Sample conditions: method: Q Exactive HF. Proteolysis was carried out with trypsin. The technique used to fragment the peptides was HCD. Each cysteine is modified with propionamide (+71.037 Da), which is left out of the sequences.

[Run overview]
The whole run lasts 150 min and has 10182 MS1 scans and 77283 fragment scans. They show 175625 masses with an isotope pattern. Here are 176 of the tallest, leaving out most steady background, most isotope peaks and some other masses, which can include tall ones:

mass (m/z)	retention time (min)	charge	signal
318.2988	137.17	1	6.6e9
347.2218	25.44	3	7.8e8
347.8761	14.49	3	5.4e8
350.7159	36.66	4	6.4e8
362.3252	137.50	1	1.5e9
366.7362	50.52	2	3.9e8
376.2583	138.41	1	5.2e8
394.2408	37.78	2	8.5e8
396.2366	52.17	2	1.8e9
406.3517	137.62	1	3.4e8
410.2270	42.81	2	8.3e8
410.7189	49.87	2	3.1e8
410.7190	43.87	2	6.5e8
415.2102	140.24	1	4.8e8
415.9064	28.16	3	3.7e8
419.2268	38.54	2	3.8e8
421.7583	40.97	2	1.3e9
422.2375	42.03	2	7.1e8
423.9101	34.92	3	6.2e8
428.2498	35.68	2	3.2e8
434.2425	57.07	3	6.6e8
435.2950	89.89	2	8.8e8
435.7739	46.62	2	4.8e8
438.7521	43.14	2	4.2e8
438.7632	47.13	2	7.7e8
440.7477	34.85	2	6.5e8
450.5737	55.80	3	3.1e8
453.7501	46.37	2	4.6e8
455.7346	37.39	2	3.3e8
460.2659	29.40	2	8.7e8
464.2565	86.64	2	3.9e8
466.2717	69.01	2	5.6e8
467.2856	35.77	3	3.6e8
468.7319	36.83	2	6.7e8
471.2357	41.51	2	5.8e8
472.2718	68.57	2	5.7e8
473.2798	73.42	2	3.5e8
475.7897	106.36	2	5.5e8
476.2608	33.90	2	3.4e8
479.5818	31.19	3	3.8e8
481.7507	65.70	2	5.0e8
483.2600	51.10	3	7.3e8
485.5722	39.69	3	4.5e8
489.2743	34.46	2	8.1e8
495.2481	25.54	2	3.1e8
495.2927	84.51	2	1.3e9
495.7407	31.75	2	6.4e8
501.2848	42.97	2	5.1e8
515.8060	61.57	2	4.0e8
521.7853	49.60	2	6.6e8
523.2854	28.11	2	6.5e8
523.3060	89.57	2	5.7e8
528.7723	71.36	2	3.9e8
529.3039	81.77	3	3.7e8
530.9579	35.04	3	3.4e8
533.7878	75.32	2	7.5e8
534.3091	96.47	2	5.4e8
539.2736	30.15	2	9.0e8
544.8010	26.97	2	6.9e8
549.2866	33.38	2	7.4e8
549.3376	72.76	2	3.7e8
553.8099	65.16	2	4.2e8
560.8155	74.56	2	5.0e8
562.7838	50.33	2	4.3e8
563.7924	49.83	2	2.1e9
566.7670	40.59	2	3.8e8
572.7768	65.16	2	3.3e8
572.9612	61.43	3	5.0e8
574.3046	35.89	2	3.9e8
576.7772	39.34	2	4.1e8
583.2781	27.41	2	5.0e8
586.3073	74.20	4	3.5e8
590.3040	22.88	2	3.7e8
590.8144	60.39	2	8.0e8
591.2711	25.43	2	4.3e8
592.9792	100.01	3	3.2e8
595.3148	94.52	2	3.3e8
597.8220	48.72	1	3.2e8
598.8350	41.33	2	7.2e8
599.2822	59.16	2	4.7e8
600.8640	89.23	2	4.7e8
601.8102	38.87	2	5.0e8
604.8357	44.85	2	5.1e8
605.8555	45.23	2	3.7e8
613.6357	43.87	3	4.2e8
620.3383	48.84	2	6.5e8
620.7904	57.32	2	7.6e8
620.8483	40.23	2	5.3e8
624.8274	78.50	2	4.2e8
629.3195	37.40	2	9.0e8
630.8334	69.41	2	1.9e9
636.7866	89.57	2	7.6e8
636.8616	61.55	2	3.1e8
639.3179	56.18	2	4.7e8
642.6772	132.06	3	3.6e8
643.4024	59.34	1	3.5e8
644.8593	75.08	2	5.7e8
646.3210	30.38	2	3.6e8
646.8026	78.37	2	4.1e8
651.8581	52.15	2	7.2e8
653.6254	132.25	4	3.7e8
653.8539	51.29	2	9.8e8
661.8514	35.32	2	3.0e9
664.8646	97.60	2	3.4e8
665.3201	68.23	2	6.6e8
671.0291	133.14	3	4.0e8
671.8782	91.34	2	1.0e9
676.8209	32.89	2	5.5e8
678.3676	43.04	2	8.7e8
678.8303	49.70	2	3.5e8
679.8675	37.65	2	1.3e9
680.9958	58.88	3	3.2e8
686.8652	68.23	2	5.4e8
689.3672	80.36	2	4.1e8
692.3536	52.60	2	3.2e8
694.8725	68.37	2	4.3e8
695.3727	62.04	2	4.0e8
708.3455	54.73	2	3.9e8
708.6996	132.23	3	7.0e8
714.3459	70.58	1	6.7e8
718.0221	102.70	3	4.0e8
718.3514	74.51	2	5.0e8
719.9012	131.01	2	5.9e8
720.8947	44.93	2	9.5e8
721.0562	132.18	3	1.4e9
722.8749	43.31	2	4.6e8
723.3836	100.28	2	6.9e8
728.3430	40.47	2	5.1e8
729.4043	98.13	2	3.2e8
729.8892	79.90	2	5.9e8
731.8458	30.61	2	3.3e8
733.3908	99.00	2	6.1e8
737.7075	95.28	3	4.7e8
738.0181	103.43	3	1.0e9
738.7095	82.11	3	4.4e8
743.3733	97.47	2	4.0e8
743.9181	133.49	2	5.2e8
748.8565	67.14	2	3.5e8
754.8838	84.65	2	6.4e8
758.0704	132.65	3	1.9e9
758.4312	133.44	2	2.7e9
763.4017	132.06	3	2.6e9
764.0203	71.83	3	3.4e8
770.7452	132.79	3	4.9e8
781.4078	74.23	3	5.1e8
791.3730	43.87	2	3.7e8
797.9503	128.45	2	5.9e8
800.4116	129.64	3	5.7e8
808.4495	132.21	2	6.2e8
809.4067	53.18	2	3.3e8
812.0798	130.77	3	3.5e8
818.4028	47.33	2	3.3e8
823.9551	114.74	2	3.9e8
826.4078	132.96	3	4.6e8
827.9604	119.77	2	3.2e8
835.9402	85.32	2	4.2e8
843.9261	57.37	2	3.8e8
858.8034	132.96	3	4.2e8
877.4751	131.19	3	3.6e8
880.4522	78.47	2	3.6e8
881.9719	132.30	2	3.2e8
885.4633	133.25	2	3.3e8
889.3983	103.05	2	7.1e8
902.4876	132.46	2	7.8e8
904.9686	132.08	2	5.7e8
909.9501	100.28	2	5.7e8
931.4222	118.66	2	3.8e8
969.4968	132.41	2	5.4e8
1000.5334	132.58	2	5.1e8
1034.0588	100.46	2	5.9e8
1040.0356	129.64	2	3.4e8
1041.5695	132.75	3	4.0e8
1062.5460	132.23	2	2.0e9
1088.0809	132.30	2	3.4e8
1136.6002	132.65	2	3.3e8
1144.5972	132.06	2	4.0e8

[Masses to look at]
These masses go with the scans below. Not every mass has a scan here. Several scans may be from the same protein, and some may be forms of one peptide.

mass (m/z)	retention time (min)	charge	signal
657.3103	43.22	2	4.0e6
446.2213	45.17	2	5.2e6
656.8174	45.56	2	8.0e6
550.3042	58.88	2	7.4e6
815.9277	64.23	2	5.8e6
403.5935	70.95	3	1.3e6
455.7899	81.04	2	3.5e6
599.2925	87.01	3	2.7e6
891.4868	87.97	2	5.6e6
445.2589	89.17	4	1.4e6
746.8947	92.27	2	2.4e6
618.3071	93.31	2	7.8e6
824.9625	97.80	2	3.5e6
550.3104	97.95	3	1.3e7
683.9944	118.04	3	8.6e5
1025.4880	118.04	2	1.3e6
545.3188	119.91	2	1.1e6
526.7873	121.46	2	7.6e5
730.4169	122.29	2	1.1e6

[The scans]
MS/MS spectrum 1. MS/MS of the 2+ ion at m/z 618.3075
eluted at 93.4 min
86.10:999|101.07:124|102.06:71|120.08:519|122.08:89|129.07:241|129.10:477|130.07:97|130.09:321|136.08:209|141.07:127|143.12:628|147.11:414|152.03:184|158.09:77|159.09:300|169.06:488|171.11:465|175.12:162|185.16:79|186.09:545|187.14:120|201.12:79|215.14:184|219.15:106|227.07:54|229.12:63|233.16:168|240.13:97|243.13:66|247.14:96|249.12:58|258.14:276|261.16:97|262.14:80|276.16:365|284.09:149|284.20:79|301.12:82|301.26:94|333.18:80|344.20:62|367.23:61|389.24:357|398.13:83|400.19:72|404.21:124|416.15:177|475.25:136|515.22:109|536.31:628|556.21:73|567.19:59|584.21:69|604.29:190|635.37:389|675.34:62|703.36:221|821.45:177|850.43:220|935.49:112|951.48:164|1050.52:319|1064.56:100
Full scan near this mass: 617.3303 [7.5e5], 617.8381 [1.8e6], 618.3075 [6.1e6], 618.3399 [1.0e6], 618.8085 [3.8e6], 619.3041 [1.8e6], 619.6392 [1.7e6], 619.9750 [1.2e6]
Explained peaks: 147.11 is y1 +K, 276.16 is y2 +E, 389.24 is y3 +L, 536.31 is y4 +F, 635.37 is y5 +V, 821.45 is y6 +W, 935.49 is y7 +N, 1050.52 is y8 +D, 186.09 is b2 +GQ, 129.10 is y1-H2O, 130.09 is y1-NH3, 258.14 is y2-H2O, 169.06 is b2-NH3, 284.09 is b3-NH3, 398.13 is b4-NH3, 584.21 is b5-NH3, 158.09 is a2, 215.14 is int(LE-CO), 219.15 is int(VF-CO), 233.16 is int(FL-CO), 243.13 is int(LE), 247.14 is int(VF), 261.16 is int(FL), 416.15 is int(DNW), 515.22 is int(DNWV), 86.10 is imm(L/I), 101.07 is imm(Q), 102.06 is imm(E), 120.08 is imm(F), 159.09 is imm(W)
Ranked matches:
- GQDNWVFLEK, probability 0.99

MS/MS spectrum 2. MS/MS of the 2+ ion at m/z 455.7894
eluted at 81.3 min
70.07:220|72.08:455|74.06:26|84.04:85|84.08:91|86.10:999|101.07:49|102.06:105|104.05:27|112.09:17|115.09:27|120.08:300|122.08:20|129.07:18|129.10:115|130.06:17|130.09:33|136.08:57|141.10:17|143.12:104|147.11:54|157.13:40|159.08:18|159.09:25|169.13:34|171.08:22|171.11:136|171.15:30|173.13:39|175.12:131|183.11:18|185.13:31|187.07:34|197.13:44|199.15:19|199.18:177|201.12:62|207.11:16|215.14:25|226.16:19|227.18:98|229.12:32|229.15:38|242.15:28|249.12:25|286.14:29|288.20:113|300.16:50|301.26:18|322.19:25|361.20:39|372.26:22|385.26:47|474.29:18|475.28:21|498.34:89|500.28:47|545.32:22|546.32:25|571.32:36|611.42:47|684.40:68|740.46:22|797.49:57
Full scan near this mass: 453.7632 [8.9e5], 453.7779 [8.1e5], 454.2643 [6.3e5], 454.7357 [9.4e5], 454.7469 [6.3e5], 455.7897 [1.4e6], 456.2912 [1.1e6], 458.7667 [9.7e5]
Explained peaks: 175.12 is y1 +R, 288.20 is y2 +L, 500.28 is y4 +PD, 571.32 is y5 +A, 684.40 is y6 +L, 797.49 is y7 +L, 227.18 is b2 +LL, 199.18 is a2, 157.13 is int(LA-CO), 185.13 is int(LA), 201.12 is int(DL-CO), 229.12 is int(DL), 70.07 is imm(P), 86.10 is imm(L/I), 112.09 is imm(R-NH3)
Ranked matches:
- LLLAPDLR, probability 0.55
- LIEPGLLR, probability 0.30
- none of these, probability 0.15

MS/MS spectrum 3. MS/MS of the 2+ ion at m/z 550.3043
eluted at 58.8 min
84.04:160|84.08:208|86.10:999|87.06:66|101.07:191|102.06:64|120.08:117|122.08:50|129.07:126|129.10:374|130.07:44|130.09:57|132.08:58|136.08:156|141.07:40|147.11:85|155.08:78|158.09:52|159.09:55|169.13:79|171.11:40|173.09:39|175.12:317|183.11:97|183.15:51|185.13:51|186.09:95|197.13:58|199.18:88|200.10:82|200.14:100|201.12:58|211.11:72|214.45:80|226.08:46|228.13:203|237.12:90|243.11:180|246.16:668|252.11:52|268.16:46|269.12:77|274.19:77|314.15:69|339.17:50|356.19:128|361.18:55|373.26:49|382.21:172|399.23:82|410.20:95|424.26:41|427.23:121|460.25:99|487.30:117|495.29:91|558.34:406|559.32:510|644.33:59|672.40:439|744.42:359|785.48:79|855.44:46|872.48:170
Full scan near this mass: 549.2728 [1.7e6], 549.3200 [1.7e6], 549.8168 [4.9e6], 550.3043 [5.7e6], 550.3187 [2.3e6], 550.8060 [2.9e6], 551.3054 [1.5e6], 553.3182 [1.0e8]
Explained peaks: 175.12 is y1 +R, 274.19 is y2 +V, 373.26 is y3 +V, 487.30 is y4 +N, 558.34 is y5 +A, 744.42 is y6 +W, 872.48 is y7 +Q, 228.13 is b2 +IN, 356.19 is b3 +Q, 158.09 is y1-NH3, 855.44 is y7-NH3, 211.11 is b2-NH3, 339.17 is b3-NH3, 200.14 is a2, 84.04 is imm(Q-NH3), 86.10 is imm(L/I), 87.06 is imm(N), 101.07 is imm(Q), 159.09 is imm(W)
Ranked matches:
- INQWANVVR, probability 0.99

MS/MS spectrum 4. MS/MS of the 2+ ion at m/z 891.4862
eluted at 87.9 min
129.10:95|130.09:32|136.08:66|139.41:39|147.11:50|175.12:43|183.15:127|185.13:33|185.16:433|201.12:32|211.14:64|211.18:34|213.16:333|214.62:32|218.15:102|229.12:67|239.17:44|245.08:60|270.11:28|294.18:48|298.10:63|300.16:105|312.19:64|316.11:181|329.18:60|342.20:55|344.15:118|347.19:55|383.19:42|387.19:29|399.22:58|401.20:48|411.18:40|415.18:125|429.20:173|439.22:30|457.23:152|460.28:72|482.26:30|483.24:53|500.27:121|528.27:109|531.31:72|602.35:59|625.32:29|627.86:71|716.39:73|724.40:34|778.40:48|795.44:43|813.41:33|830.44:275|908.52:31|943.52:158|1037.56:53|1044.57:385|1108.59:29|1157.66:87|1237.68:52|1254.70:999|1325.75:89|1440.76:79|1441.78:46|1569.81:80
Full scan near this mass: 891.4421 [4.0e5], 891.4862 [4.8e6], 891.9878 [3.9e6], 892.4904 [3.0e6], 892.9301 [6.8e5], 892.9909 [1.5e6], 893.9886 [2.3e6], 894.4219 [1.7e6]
Explained peaks: 147.11 is y1 +K, 218.15 is y2 +A, 347.19 is y3 +E, 460.28 is y4 +L, 531.31 is y5 +A, 602.35 is y6 +A, 716.39 is y7 +N, 830.44 is y8 +N, 943.52 is y9 +I, 1044.57 is y10 +T, 1157.66 is y11 +I, 1254.70 is y12 +P, 627.86 is y12++, 1325.75 is y13 +A, 1440.76 is y14 +D, 1569.81 is y15 +E, 213.16 is b2 +LV, 342.20 is b3 +E, 457.23 is b4 +D, 528.27 is b5 +A, 625.32 is b6 +P, 129.10 is y1-H2O, 130.09 is y1-NH3, 201.12 is y2-NH3, 329.18 is y3-H2O, 813.41 is y8-NH3, 1237.68 is y12-NH3, 439.22 is b4-H2O, 185.16 is a2, 500.27 is a5, 183.15 is int(PI-CO), 185.13 is int(AL), 211.14 is int(PI), 229.12 is int(VE), 245.08 is int(ED), 294.18 is int(PIT-H2O), 298.10 is int(EDA-H2O), 312.19 is int(PIT), 316.11 is int(EDA), 344.15 is int(VED), 415.18 is int(VEDA)
Ranked matches:
- LVEDAPITINNAALEAK, probability 0.99

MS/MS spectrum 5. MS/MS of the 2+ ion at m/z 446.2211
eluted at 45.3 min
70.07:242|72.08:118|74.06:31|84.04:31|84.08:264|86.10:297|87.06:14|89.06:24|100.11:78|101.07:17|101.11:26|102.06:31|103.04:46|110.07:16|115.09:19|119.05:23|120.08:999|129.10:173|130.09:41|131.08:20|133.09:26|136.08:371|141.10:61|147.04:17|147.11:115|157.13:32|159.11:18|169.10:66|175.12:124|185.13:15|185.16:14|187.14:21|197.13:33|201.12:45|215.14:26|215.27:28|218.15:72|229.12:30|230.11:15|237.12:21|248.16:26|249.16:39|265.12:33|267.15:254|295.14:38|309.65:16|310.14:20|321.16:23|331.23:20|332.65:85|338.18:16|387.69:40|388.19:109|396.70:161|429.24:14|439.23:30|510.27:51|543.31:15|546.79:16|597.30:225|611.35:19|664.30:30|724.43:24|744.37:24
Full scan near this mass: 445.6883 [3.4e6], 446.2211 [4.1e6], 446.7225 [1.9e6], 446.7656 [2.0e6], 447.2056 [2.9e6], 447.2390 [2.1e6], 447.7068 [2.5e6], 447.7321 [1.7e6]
Explained peaks: 175.12 is y1 +R, 338.18 is y2 +Y, 439.23 is y3 +T, 510.27 is y4 +A, 597.30 is y5 +S, 744.37 is y6 +F, 295.14 is b2 +FF, 321.16 is y2-NH3, 267.15 is a2, 237.12 is int(TY-CO), 265.12 is int(TY), 74.06 is imm(T), 120.08 is imm(F), 136.08 is imm(Y)
Ranked matches:
- FFSATYR, probability 0.99

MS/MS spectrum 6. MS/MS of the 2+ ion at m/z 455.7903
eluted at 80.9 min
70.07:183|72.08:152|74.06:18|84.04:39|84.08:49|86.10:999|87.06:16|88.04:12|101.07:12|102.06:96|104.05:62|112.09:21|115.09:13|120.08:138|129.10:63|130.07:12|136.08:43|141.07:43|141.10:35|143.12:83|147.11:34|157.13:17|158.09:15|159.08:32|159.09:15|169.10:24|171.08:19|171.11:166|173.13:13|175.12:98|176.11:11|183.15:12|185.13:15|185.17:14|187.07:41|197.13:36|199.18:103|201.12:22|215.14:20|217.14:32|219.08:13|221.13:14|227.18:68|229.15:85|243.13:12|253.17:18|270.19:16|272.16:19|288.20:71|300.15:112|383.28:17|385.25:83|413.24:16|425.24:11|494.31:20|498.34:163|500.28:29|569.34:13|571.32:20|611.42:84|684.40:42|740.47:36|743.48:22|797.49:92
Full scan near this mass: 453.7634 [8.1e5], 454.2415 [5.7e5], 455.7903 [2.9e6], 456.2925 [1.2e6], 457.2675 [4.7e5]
Explained peaks: 175.12 is y1 +R, 288.20 is y2 +L, 500.28 is y4 +PD, 571.32 is y5 +A, 684.40 is y6 +L, 797.49 is y7 +L, 227.18 is b2 +LL, 158.09 is y1-NH3, 270.19 is y2-H2O, 199.18 is a2, 141.10 is int(AP-CO), 157.13 is int(LA-CO), 169.10 is int(AP), 185.13 is int(LA), 70.07 is imm(P), 86.10 is imm(L/I), 88.04 is imm(D), 112.09 is imm(R-NH3)
Ranked matches:
- LLLAPDLR, probability 0.55
- LIEPGLLR, probability 0.30

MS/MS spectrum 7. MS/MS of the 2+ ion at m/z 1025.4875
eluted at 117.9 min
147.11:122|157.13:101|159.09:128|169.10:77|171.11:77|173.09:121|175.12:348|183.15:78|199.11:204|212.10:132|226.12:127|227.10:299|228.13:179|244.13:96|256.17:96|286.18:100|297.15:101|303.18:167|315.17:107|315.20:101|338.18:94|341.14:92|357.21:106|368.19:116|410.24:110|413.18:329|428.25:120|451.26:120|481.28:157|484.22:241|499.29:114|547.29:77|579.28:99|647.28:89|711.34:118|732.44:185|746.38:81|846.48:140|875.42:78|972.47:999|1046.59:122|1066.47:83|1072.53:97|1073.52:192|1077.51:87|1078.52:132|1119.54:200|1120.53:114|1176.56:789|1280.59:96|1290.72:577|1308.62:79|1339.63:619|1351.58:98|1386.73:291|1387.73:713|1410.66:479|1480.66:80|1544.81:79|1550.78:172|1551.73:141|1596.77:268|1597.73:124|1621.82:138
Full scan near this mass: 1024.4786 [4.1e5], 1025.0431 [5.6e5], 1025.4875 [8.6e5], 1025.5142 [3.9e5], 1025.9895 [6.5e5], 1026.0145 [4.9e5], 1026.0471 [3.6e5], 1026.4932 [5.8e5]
Explained peaks: 175.12 is y1 +R, 303.18 is y2 +Q, 746.38 is y6, 875.42 is y7 +E, 972.47 is y8 +P, 1119.54 is y9 +F, 1176.56 is y10 +G, 1339.63 is y11 +Y, 1410.66 is y12 +A, 228.13 is b2 +IN, 711.34 is b6, 297.15 is int(LNS-H2O), 315.17 is int(LNS), 341.14 is int(NPE), 413.18 is int(PEW), 484.22 is int(PEWA), 647.28 is int(PEWAY), 159.09 is imm(W)
Ranked matches:
- INPEWAYGFPELNSEQR, probability 0.99

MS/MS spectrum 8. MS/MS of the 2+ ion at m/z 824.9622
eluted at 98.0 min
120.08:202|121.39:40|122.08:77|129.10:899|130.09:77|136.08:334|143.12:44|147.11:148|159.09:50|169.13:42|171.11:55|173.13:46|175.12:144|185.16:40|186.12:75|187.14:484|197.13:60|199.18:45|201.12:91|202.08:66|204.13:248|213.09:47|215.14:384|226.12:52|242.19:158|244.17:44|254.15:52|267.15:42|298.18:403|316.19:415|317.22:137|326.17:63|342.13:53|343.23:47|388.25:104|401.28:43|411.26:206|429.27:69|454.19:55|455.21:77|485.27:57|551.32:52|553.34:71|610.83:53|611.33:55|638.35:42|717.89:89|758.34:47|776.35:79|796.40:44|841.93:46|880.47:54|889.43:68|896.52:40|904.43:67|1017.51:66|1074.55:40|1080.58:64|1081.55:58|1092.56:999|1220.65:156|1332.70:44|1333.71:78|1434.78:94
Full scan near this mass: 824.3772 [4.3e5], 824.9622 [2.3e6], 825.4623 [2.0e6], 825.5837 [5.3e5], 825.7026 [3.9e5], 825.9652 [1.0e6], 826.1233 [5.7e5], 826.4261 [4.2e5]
Explained peaks: 147.11 is y1 +K, 204.13 is y2 +G, 317.22 is y3 +L, 388.25 is y4 +A, 551.32 is y5 +Y, 638.35 is y6 +S, 880.47 is y8 +EL, 1092.56 is y10 +PD, 1220.65 is y11 +K, 610.83 is y11++, 1434.78 is y13 +TL, 717.89 is y13++, 215.14 is b2 +TI, 316.19 is b3 +T, 429.27 is b4 +L, 1332.70 is b12, 129.10 is y1-H2O, 130.09 is y1-NH3, 186.12 is y2-H2O, 1074.55 is y10-H2O, 197.13 is b2-H2O, 298.18 is b3-H2O, 411.26 is b4-H2O, 187.14 is a2, 401.28 is a4, 143.12 is int(LG-CO), 171.11 is int(LG), 173.13 is int(LS-CO), 201.12 is int(LS), 213.09 is int(PD), 242.19 is int(LK), 342.13 is int(PDE), 343.23 is int(TLK), 455.21 is int(PDEL), 136.08 is imm(Y), 611.33 is y11++ isotope
Ranked matches:
- TITLKPDELSYALGK, probability 0.99

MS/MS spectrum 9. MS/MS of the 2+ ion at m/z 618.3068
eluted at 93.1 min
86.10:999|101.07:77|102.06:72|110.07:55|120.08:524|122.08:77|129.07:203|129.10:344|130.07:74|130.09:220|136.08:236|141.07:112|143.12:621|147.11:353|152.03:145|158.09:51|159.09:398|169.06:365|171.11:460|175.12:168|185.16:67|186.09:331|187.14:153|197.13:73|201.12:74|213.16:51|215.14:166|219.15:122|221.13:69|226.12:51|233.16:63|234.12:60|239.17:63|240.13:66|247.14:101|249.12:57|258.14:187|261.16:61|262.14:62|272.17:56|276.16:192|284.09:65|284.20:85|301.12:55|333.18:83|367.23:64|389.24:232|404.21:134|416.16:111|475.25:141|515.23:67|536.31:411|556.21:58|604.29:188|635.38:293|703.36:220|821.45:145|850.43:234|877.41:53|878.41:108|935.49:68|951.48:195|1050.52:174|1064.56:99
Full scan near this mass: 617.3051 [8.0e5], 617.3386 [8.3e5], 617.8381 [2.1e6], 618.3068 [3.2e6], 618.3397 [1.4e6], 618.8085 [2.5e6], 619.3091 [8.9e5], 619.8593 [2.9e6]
Same precursor as scan 1 and at about the same time. Shared peaks include scan 1's y1, y2, y3, y4, y5, y6, y7 and y8.
Explained peaks: 147.11 is y1 +K, 276.16 is y2 +E, 389.24 is y3 +L, 536.31 is y4 +F, 635.38 is y5 +V, 821.45 is y6 +W, 935.49 is y7 +N, 1050.52 is y8 +D, 186.09 is b2 +GQ, 129.10 is y1-H2O, 130.09 is y1-NH3, 258.14 is y2-H2O, 169.06 is b2-NH3, 284.09 is b3-NH3, 158.09 is a2, 219.15 is int(VF-CO), 233.16 is int(FL-CO), 247.14 is int(VF), 261.16 is int(FL), 416.16 is int(DNW), 515.23 is int(DNWV), 86.10 is imm(L/I), 101.07 is imm(Q), 102.06 is imm(E), 120.08 is imm(F), 159.09 is imm(W)
Ranked matches:
- GQDNWVFLEK, probability 0.99

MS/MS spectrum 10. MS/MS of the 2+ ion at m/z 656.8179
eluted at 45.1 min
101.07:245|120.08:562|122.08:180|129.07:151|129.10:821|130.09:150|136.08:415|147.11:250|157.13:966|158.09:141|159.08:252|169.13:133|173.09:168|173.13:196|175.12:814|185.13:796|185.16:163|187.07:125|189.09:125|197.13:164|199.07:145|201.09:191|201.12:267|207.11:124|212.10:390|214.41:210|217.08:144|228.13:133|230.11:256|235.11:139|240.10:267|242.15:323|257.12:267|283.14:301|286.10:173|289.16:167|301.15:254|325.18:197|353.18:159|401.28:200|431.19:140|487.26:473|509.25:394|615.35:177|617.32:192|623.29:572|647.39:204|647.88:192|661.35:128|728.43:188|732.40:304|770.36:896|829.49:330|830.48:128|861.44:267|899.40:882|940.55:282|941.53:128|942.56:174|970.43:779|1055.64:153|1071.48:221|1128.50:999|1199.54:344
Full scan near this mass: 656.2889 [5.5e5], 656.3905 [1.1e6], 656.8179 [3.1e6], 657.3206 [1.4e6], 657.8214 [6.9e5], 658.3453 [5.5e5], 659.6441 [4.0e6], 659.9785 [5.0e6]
Explained peaks: 175.12 is y1 +R, 289.16 is y2 +N, 509.25 is y4 +GY, 623.29 is y5 +N, 770.36 is y6 +F, 899.40 is y7 +E, 970.43 is y8 +A, 1071.48 is y9 +T, 1128.50 is y10 +G, 1199.54 is y11 +A, 185.13 is b2 +IA, 242.15 is b3 +G, 158.09 is y1-NH3, 325.18 is b4-H2O, 157.13 is a2, 101.07 is int(AG-CO), 129.07 is int(AG), 159.08 is int(GT), 173.09 is int(TA), 201.09 is int(AE), 212.10 is int(AGT-H2O), 230.11 is int(AGT), 301.15 is int(AGTA), 120.08 is imm(F), 136.08 is imm(Y)
Ranked matches:
- IAGTAEFNGYNR, probability 0.99

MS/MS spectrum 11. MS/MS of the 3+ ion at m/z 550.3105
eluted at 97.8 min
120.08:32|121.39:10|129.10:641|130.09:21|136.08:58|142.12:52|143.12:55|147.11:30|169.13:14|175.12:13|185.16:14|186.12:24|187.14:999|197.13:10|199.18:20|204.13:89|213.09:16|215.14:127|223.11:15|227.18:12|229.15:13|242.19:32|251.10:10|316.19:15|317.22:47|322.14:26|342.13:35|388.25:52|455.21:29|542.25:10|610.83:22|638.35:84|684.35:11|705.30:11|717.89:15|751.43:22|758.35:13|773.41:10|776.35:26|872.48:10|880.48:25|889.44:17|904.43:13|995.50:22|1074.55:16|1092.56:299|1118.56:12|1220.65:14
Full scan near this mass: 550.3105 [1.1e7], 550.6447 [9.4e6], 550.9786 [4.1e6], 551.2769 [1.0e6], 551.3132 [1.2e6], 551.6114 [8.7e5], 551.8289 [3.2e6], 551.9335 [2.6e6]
Same neutral mass as scan 8, at another charge and at about the same time. The peaks in common include that scan's y3, y4, y6, y8, y10, y11, y11++ and y13++.
Explained peaks: 147.11 is y1 +K, 204.13 is y2 +G, 317.22 is y3 +L, 388.25 is y4 +A, 638.35 is y6 +SY, 751.43 is y7 +L, 880.48 is y8 +E, 995.50 is y9 +D, 1092.56 is y10 +P, 1220.65 is y11 +K, 610.83 is y11++, 717.89 is y13++ +TL, 215.14 is b2 +TI, 316.19 is b3 +T, 129.10 is y1-H2O, 130.09 is y1-NH3, 186.12 is y2-H2O, 1074.55 is y10-H2O, 197.13 is b2-H2O, 187.14 is a2, 213.09 is int(PD), 223.11 is int(SY-CO), 242.19 is int(LK), 251.10 is int(SY), 322.14 is int(SYA), 342.13 is int(PDE), 455.21 is int(PDEL), 542.25 is int(PDELS), 705.30 is int(PDELSY), 136.08 is imm(Y)
Ranked matches:
- TITLKPDELSYALGK, probability 0.99

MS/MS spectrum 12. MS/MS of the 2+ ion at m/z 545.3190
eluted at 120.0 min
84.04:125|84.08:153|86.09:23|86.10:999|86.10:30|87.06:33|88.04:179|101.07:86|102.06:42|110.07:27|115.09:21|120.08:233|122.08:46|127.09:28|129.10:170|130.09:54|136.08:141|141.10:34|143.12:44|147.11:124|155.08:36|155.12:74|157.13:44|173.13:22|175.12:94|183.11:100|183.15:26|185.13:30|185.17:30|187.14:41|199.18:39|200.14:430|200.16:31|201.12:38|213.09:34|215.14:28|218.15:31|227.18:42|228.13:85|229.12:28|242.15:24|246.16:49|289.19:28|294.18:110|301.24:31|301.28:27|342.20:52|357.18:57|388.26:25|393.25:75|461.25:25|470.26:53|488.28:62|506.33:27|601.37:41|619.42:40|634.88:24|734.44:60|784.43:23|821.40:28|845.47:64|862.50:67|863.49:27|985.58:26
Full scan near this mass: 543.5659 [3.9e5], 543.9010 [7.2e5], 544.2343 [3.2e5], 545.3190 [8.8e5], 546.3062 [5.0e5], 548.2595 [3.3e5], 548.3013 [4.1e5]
Explained peaks: 147.11 is y1 +K, 294.18 is y2 +F, 393.25 is y3 +V, 506.33 is y4 +L, 619.42 is y5 +L, 734.44 is y6 +D, 862.50 is y7 +Q, 228.13 is b2 +NL, 129.10 is y1-H2O, 130.09 is y1-NH3, 845.47 is y7-NH3, 87.06 is a1, 200.14 is a2, 199.18 is int(LL-CO), 201.12 is int(DL-CO), 227.18 is int(LL), 229.12 is int(DL), 242.15 is int(LQ), 342.20 is int(DLL), 357.18 is int(LQD), 470.26 is int(LQDL), 84.04 is imm(Q-NH3), 84.08 is imm(K-NH3), 86.10 is imm(L/I), 88.04 is imm(D), 101.07 is imm(Q), 120.08 is imm(F)
Ranked matches:
- NLQDLLVFK, probability 0.99

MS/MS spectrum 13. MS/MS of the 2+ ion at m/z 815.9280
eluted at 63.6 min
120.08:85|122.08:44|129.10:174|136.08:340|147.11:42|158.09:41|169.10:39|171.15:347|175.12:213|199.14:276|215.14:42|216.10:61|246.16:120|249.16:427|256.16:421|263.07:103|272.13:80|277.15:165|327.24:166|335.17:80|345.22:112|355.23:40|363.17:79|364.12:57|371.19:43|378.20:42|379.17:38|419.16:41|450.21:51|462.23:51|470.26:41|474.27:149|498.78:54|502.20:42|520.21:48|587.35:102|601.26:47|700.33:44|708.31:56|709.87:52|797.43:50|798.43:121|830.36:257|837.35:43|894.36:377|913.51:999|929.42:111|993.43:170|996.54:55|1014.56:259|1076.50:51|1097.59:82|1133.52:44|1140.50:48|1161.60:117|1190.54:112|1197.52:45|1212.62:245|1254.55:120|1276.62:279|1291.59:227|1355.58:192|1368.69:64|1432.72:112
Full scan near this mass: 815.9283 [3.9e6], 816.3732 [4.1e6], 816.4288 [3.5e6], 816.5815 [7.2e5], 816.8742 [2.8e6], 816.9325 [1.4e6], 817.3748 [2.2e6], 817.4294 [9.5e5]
Explained peaks: 175.12 is y1 +R, 246.16 is y2 +A, 345.22 is y3 +V, 474.27 is y4 +E, 587.35 is y5 +I, 913.51 is y8 +PTQ, 1014.56 is y9 +T, 1161.60 is y10 +M(+15.99), 1276.62 is y11 +D, 1432.72 is y13 +GV, 199.14 is b2 +VV, 256.16 is b3 +G, 355.23 is b4 +V, 470.26 is b5 +D, 158.09 is y1-NH3, 996.54 is y9-H2O, 498.78 is y9-H2O++, 1097.59 is y10-CH4SO, 1212.62 is y11-CH4SO, 700.33 is b7-H2O, 1368.69 is b13-NH3, 171.15 is a2, 327.24 is a4, 263.07 is int(DM(+15.99)), 272.13 is int(GVD), 364.12 is int(DM(+15.99)T), 371.19 is int(QIE), 419.16 is int(GVDM(+15.99))
Ranked matches:
- VVGVDM(+15.99)TPTQIEVAR, probability 0.99
Probably mixed in: YITGGFVGEEEAGM(+15.99)R (2+, m/z 816.37): 277.15 is b2, 378.20 is b3, 450.21 is y4, 894.36 is y8, 993.43 is y9, 1140.50 is y10, 1197.52 is y11, 1254.55 is y12, 1355.58 is y13

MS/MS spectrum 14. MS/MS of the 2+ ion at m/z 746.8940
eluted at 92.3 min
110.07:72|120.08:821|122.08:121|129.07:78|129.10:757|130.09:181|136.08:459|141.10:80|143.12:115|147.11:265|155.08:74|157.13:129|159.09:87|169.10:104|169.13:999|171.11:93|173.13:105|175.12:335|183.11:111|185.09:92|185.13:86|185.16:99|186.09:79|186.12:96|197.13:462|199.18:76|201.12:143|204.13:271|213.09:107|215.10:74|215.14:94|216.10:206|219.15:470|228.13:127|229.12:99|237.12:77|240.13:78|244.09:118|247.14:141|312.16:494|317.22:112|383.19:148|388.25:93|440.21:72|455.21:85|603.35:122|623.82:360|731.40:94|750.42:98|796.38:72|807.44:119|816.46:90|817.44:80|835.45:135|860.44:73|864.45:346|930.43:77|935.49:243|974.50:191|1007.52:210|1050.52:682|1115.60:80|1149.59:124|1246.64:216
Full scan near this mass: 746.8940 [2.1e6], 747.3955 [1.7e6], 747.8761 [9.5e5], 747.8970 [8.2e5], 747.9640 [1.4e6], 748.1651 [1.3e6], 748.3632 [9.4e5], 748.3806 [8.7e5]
Explained peaks: 147.11 is y1 +K, 204.13 is y2 +G, 317.22 is y3 +L, 388.25 is y4 +A, 603.35 is y7 +GSA, 807.44 is y9 +GF, 864.45 is y10 +G, 935.49 is y11 +A, 1050.52 is y12 +D, 1149.59 is y13 +V, 1246.64 is y14 +P, 623.82 is y14++, 247.14 is b2 +FV, 129.10 is y1-H2O, 130.09 is y1-NH3, 186.12 is y2-H2O, 219.15 is a2, 186.09 is int(AGG), 216.10 is int(GSA), 244.09 is int(DAG), 312.16 is int(PVD), 383.19 is int(PVDA), 440.21 is int(PVDAG), 120.08 is imm(F)
Ranked matches:
- FVPVDAGGFGSAALGK, probability 0.99

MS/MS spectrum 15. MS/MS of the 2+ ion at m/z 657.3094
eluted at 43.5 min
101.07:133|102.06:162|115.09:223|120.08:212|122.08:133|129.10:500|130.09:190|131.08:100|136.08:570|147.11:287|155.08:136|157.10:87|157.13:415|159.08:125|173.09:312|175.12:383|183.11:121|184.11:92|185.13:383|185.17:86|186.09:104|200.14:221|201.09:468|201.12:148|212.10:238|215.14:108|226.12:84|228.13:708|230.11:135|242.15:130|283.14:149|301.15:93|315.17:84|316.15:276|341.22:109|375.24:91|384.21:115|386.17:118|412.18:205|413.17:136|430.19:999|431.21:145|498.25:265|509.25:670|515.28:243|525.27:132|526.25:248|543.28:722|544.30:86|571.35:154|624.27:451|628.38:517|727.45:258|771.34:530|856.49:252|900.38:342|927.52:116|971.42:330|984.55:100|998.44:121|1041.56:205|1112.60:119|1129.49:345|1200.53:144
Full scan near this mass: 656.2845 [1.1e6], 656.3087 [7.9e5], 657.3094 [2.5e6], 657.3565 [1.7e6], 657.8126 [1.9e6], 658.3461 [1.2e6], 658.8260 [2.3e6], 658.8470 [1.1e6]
Compared with scan 10, this peptide measures about 0.98 Da heavier. The peaks in common include scan 10's b2, b3, y1 and y4. Shifted by that mass: scan 10's y5 to 624.27, y6 to 771.34, y7 to 900.38, y8 to 971.42, y10 to 1129.49.
Explained peaks: 175.12 is y1 +R, 509.25 is y4 +GYN, 624.27 is y5 +N(+0.98), 771.34 is y6 +F, 900.38 is y7 +E, 971.42 is y8 +A, 1129.49 is y10 +GT, 1200.53 is y11 +A, 185.13 is b2 +IA, 242.15 is b3 +G, 543.28 is b6 +TAE, 525.27 is b6-H2O, 157.13 is a2, 515.28 is a6, 212.10 is int(AGT-H2O), 230.11 is int(AGT), 301.15 is int(AGTA), 102.06 is imm(E), 120.08 is imm(F), 136.08 is imm(Y)
Ranked matches:
- IAGTAEFN(+0.98)GYNR, probability 0.98

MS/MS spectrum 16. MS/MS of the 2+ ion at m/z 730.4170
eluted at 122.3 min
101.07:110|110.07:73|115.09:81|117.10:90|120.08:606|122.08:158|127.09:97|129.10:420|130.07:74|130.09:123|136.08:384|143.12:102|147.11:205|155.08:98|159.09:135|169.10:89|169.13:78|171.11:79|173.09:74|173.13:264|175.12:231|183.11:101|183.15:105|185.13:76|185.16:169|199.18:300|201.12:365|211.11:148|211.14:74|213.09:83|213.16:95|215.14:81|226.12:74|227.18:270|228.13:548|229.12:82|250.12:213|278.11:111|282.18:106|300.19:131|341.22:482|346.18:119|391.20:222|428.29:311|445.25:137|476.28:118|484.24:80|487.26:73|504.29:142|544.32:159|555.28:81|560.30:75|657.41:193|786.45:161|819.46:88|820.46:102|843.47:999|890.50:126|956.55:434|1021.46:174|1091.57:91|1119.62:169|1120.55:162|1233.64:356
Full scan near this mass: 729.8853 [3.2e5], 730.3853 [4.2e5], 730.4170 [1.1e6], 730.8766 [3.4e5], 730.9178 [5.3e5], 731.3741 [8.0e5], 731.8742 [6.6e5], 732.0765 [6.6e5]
Explained peaks: 175.12 is y1 +R, 346.18 is y3 +NG, 445.25 is y4 +V, 544.32 is y5 +V, 657.41 is y6 +L, 786.45 is y7 +E, 843.47 is y8 +G, 956.55 is y9 +L, 1119.62 is y10 +Y, 560.30 is y10++, 1233.64 is y11 +N, 227.18 is b2 +LL, 341.22 is b3 +N, 504.29 is b4 +Y, 487.26 is b4-NH3, 199.18 is a2, 476.28 is a4, 391.20 is int(LNY), 136.08 is imm(Y)
Ranked matches:
- LLNYLGELVVNGR, probability 0.99

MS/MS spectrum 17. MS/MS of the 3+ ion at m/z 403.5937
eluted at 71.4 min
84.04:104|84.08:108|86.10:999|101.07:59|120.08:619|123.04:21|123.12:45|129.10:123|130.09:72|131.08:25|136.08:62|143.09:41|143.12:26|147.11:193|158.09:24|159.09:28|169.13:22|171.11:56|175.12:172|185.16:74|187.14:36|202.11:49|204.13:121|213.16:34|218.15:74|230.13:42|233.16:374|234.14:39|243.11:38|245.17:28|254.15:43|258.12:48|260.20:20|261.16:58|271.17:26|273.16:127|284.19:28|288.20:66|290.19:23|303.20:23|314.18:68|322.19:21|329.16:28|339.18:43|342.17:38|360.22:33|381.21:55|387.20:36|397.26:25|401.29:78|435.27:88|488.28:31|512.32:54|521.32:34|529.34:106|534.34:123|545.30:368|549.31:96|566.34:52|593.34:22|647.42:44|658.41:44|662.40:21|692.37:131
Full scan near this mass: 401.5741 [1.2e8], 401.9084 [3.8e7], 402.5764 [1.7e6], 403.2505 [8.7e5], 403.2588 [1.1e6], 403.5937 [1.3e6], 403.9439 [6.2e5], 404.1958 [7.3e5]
Explained peaks: 175.12 is y1 +R, 288.20 is y2 +L, 401.29 is y3 +I, 529.34 is y4 +Q, 566.34 is b5, 158.09 is y1-NH3, 271.17 is y2-NH3, 512.32 is y4-NH3, 339.18 is b3-NH3, 549.31 is b5-NH3, 662.40 is b6-NH3, 101.07 is a1, 397.26 is prec-H2O+++, 84.04 is imm(Q-NH3), 86.10 is imm(L/I)
Ranked matches:
- QARPLIQILR picked at isotope +1, probability 0.99

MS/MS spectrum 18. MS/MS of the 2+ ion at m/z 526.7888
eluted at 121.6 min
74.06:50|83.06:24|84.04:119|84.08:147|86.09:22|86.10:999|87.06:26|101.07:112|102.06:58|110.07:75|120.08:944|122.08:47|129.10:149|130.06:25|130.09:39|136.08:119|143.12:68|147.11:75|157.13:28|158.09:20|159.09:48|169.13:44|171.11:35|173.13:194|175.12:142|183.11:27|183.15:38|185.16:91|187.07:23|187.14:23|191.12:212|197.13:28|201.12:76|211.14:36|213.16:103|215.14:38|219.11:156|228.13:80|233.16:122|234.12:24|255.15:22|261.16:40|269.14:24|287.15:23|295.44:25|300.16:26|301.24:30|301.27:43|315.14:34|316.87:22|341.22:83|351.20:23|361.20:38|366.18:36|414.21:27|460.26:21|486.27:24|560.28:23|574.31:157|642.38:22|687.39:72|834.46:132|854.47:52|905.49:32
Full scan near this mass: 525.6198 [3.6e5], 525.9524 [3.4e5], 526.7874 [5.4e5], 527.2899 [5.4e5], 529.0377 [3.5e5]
Explained peaks: 175.12 is y1 +R, 361.20 is y2 +W, 460.26 is y3 +V, 574.31 is y4 +N, 687.39 is y5 +I, 834.46 is y6 +F, 905.49 is y7 +A, 219.11 is b2 +FA, 366.18 is b3 +F, 158.09 is y1-NH3, 191.12 is a2, 228.13 is int(IN), 233.16 is int(FI-CO), 261.16 is int(FI), 86.10 is imm(L/I), 87.06 is imm(N), 120.08 is imm(F), 159.09 is imm(W)
Ranked matches:
- FAFINVWR, probability 0.99

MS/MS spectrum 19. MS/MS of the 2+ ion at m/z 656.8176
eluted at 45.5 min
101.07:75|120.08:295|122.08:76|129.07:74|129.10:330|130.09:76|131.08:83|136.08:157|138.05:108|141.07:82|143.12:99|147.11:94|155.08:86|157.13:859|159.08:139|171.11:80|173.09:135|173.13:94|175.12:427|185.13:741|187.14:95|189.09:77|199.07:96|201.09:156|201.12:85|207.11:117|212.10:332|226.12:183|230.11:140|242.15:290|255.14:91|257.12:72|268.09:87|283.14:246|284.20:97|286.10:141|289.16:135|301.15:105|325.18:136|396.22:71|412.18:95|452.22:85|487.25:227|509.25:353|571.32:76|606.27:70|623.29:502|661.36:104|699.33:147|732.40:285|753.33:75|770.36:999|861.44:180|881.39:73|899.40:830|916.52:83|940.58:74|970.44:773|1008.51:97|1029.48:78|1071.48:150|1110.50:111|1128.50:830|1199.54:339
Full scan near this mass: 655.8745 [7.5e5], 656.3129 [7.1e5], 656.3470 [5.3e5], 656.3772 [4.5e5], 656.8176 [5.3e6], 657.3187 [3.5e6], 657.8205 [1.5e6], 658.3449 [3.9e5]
The same precursor as scan 10 and at about the same time. Shared peaks include scan 10's y4, y5, y6, y7, y8, y9, y10 and y11.
Explained peaks: 175.12 is y1 +R, 289.16 is y2 +N, 452.22 is y3 +Y, 509.25 is y4 +G, 623.29 is y5 +N, 770.36 is y6 +F, 899.40 is y7 +E, 970.44 is y8 +A, 1071.48 is y9 +T, 1128.50 is y10 +G, 1199.54 is y11 +A, 185.13 is b2 +IA, 242.15 is b3 +G, 606.27 is y5-NH3, 753.33 is y6-NH3, 881.39 is y7-H2O, 1110.50 is y10-H2O, 325.18 is b4-H2O, 396.22 is b5-H2O, 157.13 is a2, 101.07 is int(AG-CO), 129.07 is int(AG), 131.08 is int(GT-CO), 141.07 is int(GT-H2O), 155.08 is int(TA-H2O), 159.08 is int(GT), 173.09 is int(TA), 201.09 is int(AE), 212.10 is int(AGT-H2O), 230.11 is int(AGT), 301.15 is int(AGTA), 120.08 is imm(F), 136.08 is imm(Y)
Ranked matches:
- IAGTAEFNGYNR, probability 0.99

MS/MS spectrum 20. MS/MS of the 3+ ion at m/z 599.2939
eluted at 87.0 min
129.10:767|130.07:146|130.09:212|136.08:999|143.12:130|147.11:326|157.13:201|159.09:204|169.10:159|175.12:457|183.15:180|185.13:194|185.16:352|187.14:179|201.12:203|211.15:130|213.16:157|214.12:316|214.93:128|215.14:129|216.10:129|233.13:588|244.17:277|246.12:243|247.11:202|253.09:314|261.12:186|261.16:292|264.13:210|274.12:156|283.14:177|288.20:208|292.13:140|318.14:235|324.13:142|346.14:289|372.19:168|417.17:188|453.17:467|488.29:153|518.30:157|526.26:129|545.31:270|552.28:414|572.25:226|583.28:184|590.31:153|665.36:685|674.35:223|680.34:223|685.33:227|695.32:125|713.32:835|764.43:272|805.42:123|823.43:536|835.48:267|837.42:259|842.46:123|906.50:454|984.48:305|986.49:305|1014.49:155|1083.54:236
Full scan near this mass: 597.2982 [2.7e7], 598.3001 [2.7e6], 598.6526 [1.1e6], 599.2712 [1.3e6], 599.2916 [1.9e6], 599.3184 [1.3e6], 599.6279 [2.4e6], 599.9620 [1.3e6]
Explained peaks: 147.11 is y1 +K, 261.16 is y2 +N, 552.28 is y4 +YQ, 665.36 is y5 +L, 823.43 is y7 +GT, 986.49 is y8 +Y, 1083.54 is y9 +P, 253.09 is b2 +HD, 324.13 is b3 +A, 453.17 is b4 +E, 713.32 is b6 +FL, 129.10 is y1-H2O, 130.09 is y1-NH3, 372.19 is y3-NH3, 805.42 is y7-H2O, 685.33 is a6, 318.14 is int(PYG), 136.08 is imm(Y)
Ranked matches:
- HDAEFLPYGTLYQNK, probability 0.99

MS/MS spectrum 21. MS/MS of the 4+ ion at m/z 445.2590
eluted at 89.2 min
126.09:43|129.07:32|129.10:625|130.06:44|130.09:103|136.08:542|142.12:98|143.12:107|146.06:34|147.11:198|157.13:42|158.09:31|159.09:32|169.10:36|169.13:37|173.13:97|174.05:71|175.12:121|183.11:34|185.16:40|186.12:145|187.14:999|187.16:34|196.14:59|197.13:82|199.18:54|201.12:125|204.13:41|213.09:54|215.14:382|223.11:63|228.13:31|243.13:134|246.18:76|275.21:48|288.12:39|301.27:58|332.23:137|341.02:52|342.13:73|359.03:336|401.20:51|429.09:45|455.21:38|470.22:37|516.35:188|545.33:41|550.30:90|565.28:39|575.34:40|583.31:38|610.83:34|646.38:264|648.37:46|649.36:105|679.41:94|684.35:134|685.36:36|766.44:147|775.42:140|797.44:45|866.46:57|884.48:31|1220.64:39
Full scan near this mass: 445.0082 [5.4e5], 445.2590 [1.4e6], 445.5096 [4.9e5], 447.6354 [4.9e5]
Explained peaks: 147.11 is y1 +K, 275.21 is y2 +K, 332.23 is y3 +G, 516.35 is y5 +AL, 679.41 is y6 +Y, 766.44 is y7 +S, 1220.64 is y11, 610.83 is y11++, 215.14 is b2 +TI, 129.10 is y1-H2O, 130.09 is y1-NH3, 197.13 is b2-H2O, 187.14 is a2, 173.13 is int(LS-CO), 183.11 is int(LS-H2O), 186.12 is int(GK), 201.12 is int(LS), 213.09 is int(PD), 243.13 is int(EL), 342.13 is int(PDE), 455.21 is int(PDEL), 470.22 is int(KPDE), 136.08 is imm(Y)
Ranked matches:
- TITLKPDELSYALGKK picked at isotope +1, probability 0.99

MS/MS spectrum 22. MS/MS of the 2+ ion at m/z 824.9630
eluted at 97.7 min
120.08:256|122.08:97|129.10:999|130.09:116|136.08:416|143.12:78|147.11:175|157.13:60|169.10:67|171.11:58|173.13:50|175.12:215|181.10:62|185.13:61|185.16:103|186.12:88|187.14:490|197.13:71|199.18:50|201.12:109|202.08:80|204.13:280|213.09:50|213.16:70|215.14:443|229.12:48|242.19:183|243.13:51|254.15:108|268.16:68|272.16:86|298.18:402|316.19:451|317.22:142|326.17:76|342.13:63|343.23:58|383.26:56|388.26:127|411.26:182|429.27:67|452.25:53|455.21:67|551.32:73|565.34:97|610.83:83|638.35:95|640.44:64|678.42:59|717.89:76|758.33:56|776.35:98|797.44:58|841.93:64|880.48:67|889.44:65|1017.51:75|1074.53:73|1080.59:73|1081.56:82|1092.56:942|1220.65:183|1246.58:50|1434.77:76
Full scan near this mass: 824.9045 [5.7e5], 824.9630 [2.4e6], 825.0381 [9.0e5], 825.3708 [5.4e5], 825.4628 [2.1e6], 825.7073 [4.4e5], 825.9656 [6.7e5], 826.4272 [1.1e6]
The same precursor as scan 8 and at about the same time. Recurring here: scan 8's y5, y6, y8, y10, y11, y11++, y13 and y13++.
Explained peaks: 147.11 is y1 +K, 204.13 is y2 +G, 317.22 is y3 +L, 388.26 is y4 +A, 551.32 is y5 +Y, 638.35 is y6 +S, 880.48 is y8 +EL, 1092.56 is y10 +PD, 1220.65 is y11 +K, 610.83 is y11++, 1434.77 is y13 +TL, 717.89 is y13++, 215.14 is b2 +TI, 316.19 is b3 +T, 429.27 is b4 +L, 129.10 is y1-H2O, 130.09 is y1-NH3, 186.12 is y2-H2O, 1074.53 is y10-H2O, 197.13 is b2-H2O, 298.18 is b3-H2O, 411.26 is b4-H2O, 1080.59 is b10-H2O, 187.14 is a2, 143.12 is int(LG-CO), 157.13 is int(AL-CO), 171.11 is int(LG), 173.13 is int(LS-CO), 185.13 is int(AL), 201.12 is int(LS), 213.09 is int(PD), 242.19 is int(LK), 243.13 is int(EL), 342.13 is int(PDE), 343.23 is int(TLK), 455.21 is int(PDEL), 136.08 is imm(Y)
Ranked matches:
- TITLKPDELSYALGK, probability 0.99

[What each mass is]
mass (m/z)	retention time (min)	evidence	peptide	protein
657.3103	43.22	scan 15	IAGTAEFN(+0.98)GYNR	FAD dependent oxidoreductase domain-containing protein (A0A7S0NGS5)
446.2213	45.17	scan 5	FFSATYR	Arsenite methyltransferase (A0A7S0HEK3)
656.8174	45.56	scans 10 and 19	IAGTAEFNGYNR	FAD dependent oxidoreductase domain-containing protein (A0A7S0NGS5)
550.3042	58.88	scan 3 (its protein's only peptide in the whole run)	INQWANVVR	Proline--tRNA ligase (A0A7S0I0Y2) (rests on one peptide)
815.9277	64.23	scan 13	VVGVDM(+15.99)TPTQIEVAR	Arsenite methyltransferase (A0A7S0HEK3)
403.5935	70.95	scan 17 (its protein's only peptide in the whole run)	QARPLIQILR picked at isotope +1	Proline--tRNA ligase (A0A7S0I0Y2) (rests on one peptide)
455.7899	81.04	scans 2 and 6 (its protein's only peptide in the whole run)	LLLAPDLR (uncertain)	SAP domain-containing protein (A0A7S0NFX2), if the peptide is right (rests on one peptide)
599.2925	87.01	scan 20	HDAEFLPYGTLYQNK	Dynactin subunit 6 (A0A7S0EPL1)
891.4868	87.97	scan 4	LVEDAPITINNAALEAK	Arsenite methyltransferase (A0A7S0HEK3)
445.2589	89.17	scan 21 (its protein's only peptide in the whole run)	TITLKPDELSYALGKK picked at isotope +1	K Homology domain-containing protein (A0A7S0EI37) (rests on one peptide)
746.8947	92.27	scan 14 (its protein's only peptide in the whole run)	FVPVDAGGFGSAALGK	RRM domain-containing protein (A0A7S0EFM4) (rests on one peptide)
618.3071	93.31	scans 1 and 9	GQDNWVFLEK	Dynactin subunit 6 (A0A7S0EPL1)
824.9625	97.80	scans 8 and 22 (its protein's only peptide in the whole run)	TITLKPDELSYALGK	K Homology domain-containing protein (A0A7S0EI37) (rests on one peptide)
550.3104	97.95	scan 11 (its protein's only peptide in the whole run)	TITLKPDELSYALGK	K Homology domain-containing protein (A0A7S0EI37) (rests on one peptide)
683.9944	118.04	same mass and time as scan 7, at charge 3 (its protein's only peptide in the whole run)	INPEWAYGFPELNSEQR	Semialdehyde dehydrogenase NAD-binding domain-containing protein (A0A7S0F0Q3) (rests on one peptide)
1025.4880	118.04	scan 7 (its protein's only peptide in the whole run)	INPEWAYGFPELNSEQR	Semialdehyde dehydrogenase NAD-binding domain-containing protein (A0A7S0F0Q3) (rests on one peptide)
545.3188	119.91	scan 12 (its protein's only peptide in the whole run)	NLQDLLVFK	Uncharacterized protein (A0A7S0HXE8) (rests on one peptide)
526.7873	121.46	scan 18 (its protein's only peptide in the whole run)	FAFINVWR	GST N-terminal domain-containing protein (A0A7S0HBZ5) (rests on one peptide)
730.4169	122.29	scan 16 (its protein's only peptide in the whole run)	LLNYLGELVVNGR	Pyruvate carboxylase (A0A7S0E4E3) (rests on one peptide)

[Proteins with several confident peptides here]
- Scans 1, 9 and 20: 2 peptides of Dynactin subunit 6 (PANT1444_LOCUS11543, A0A7S0EPL1, Phaeocystis antarctica). These scans cover residues 44-53 and 231-245 of its 252 residues.
- Scans 3 and 17: 2 peptides of Proline--tRNA ligase (PANT1444_LOCUS19034, A0A7S0I0Y2, Phaeocystis antarctica). These scans cover residues 29-38 and 221-229 of its 333 residues.
- Scans 4, 5 and 13: 3 peptides of Arsenite methyltransferase (PANT1444_LOCUS4849, A0A7S0HEK3, Phaeocystis antarctica). These scans cover residues 109-123, 241-257 and 263-269 of its 371 residues.
- Scans 8, 11, 21 and 22: 2 peptides of K Homology domain-containing protein (PANT1444_LOCUS9049, A0A7S0EI37, Phaeocystis antarctica). These scans cover residues 38-53 of its 144 residues.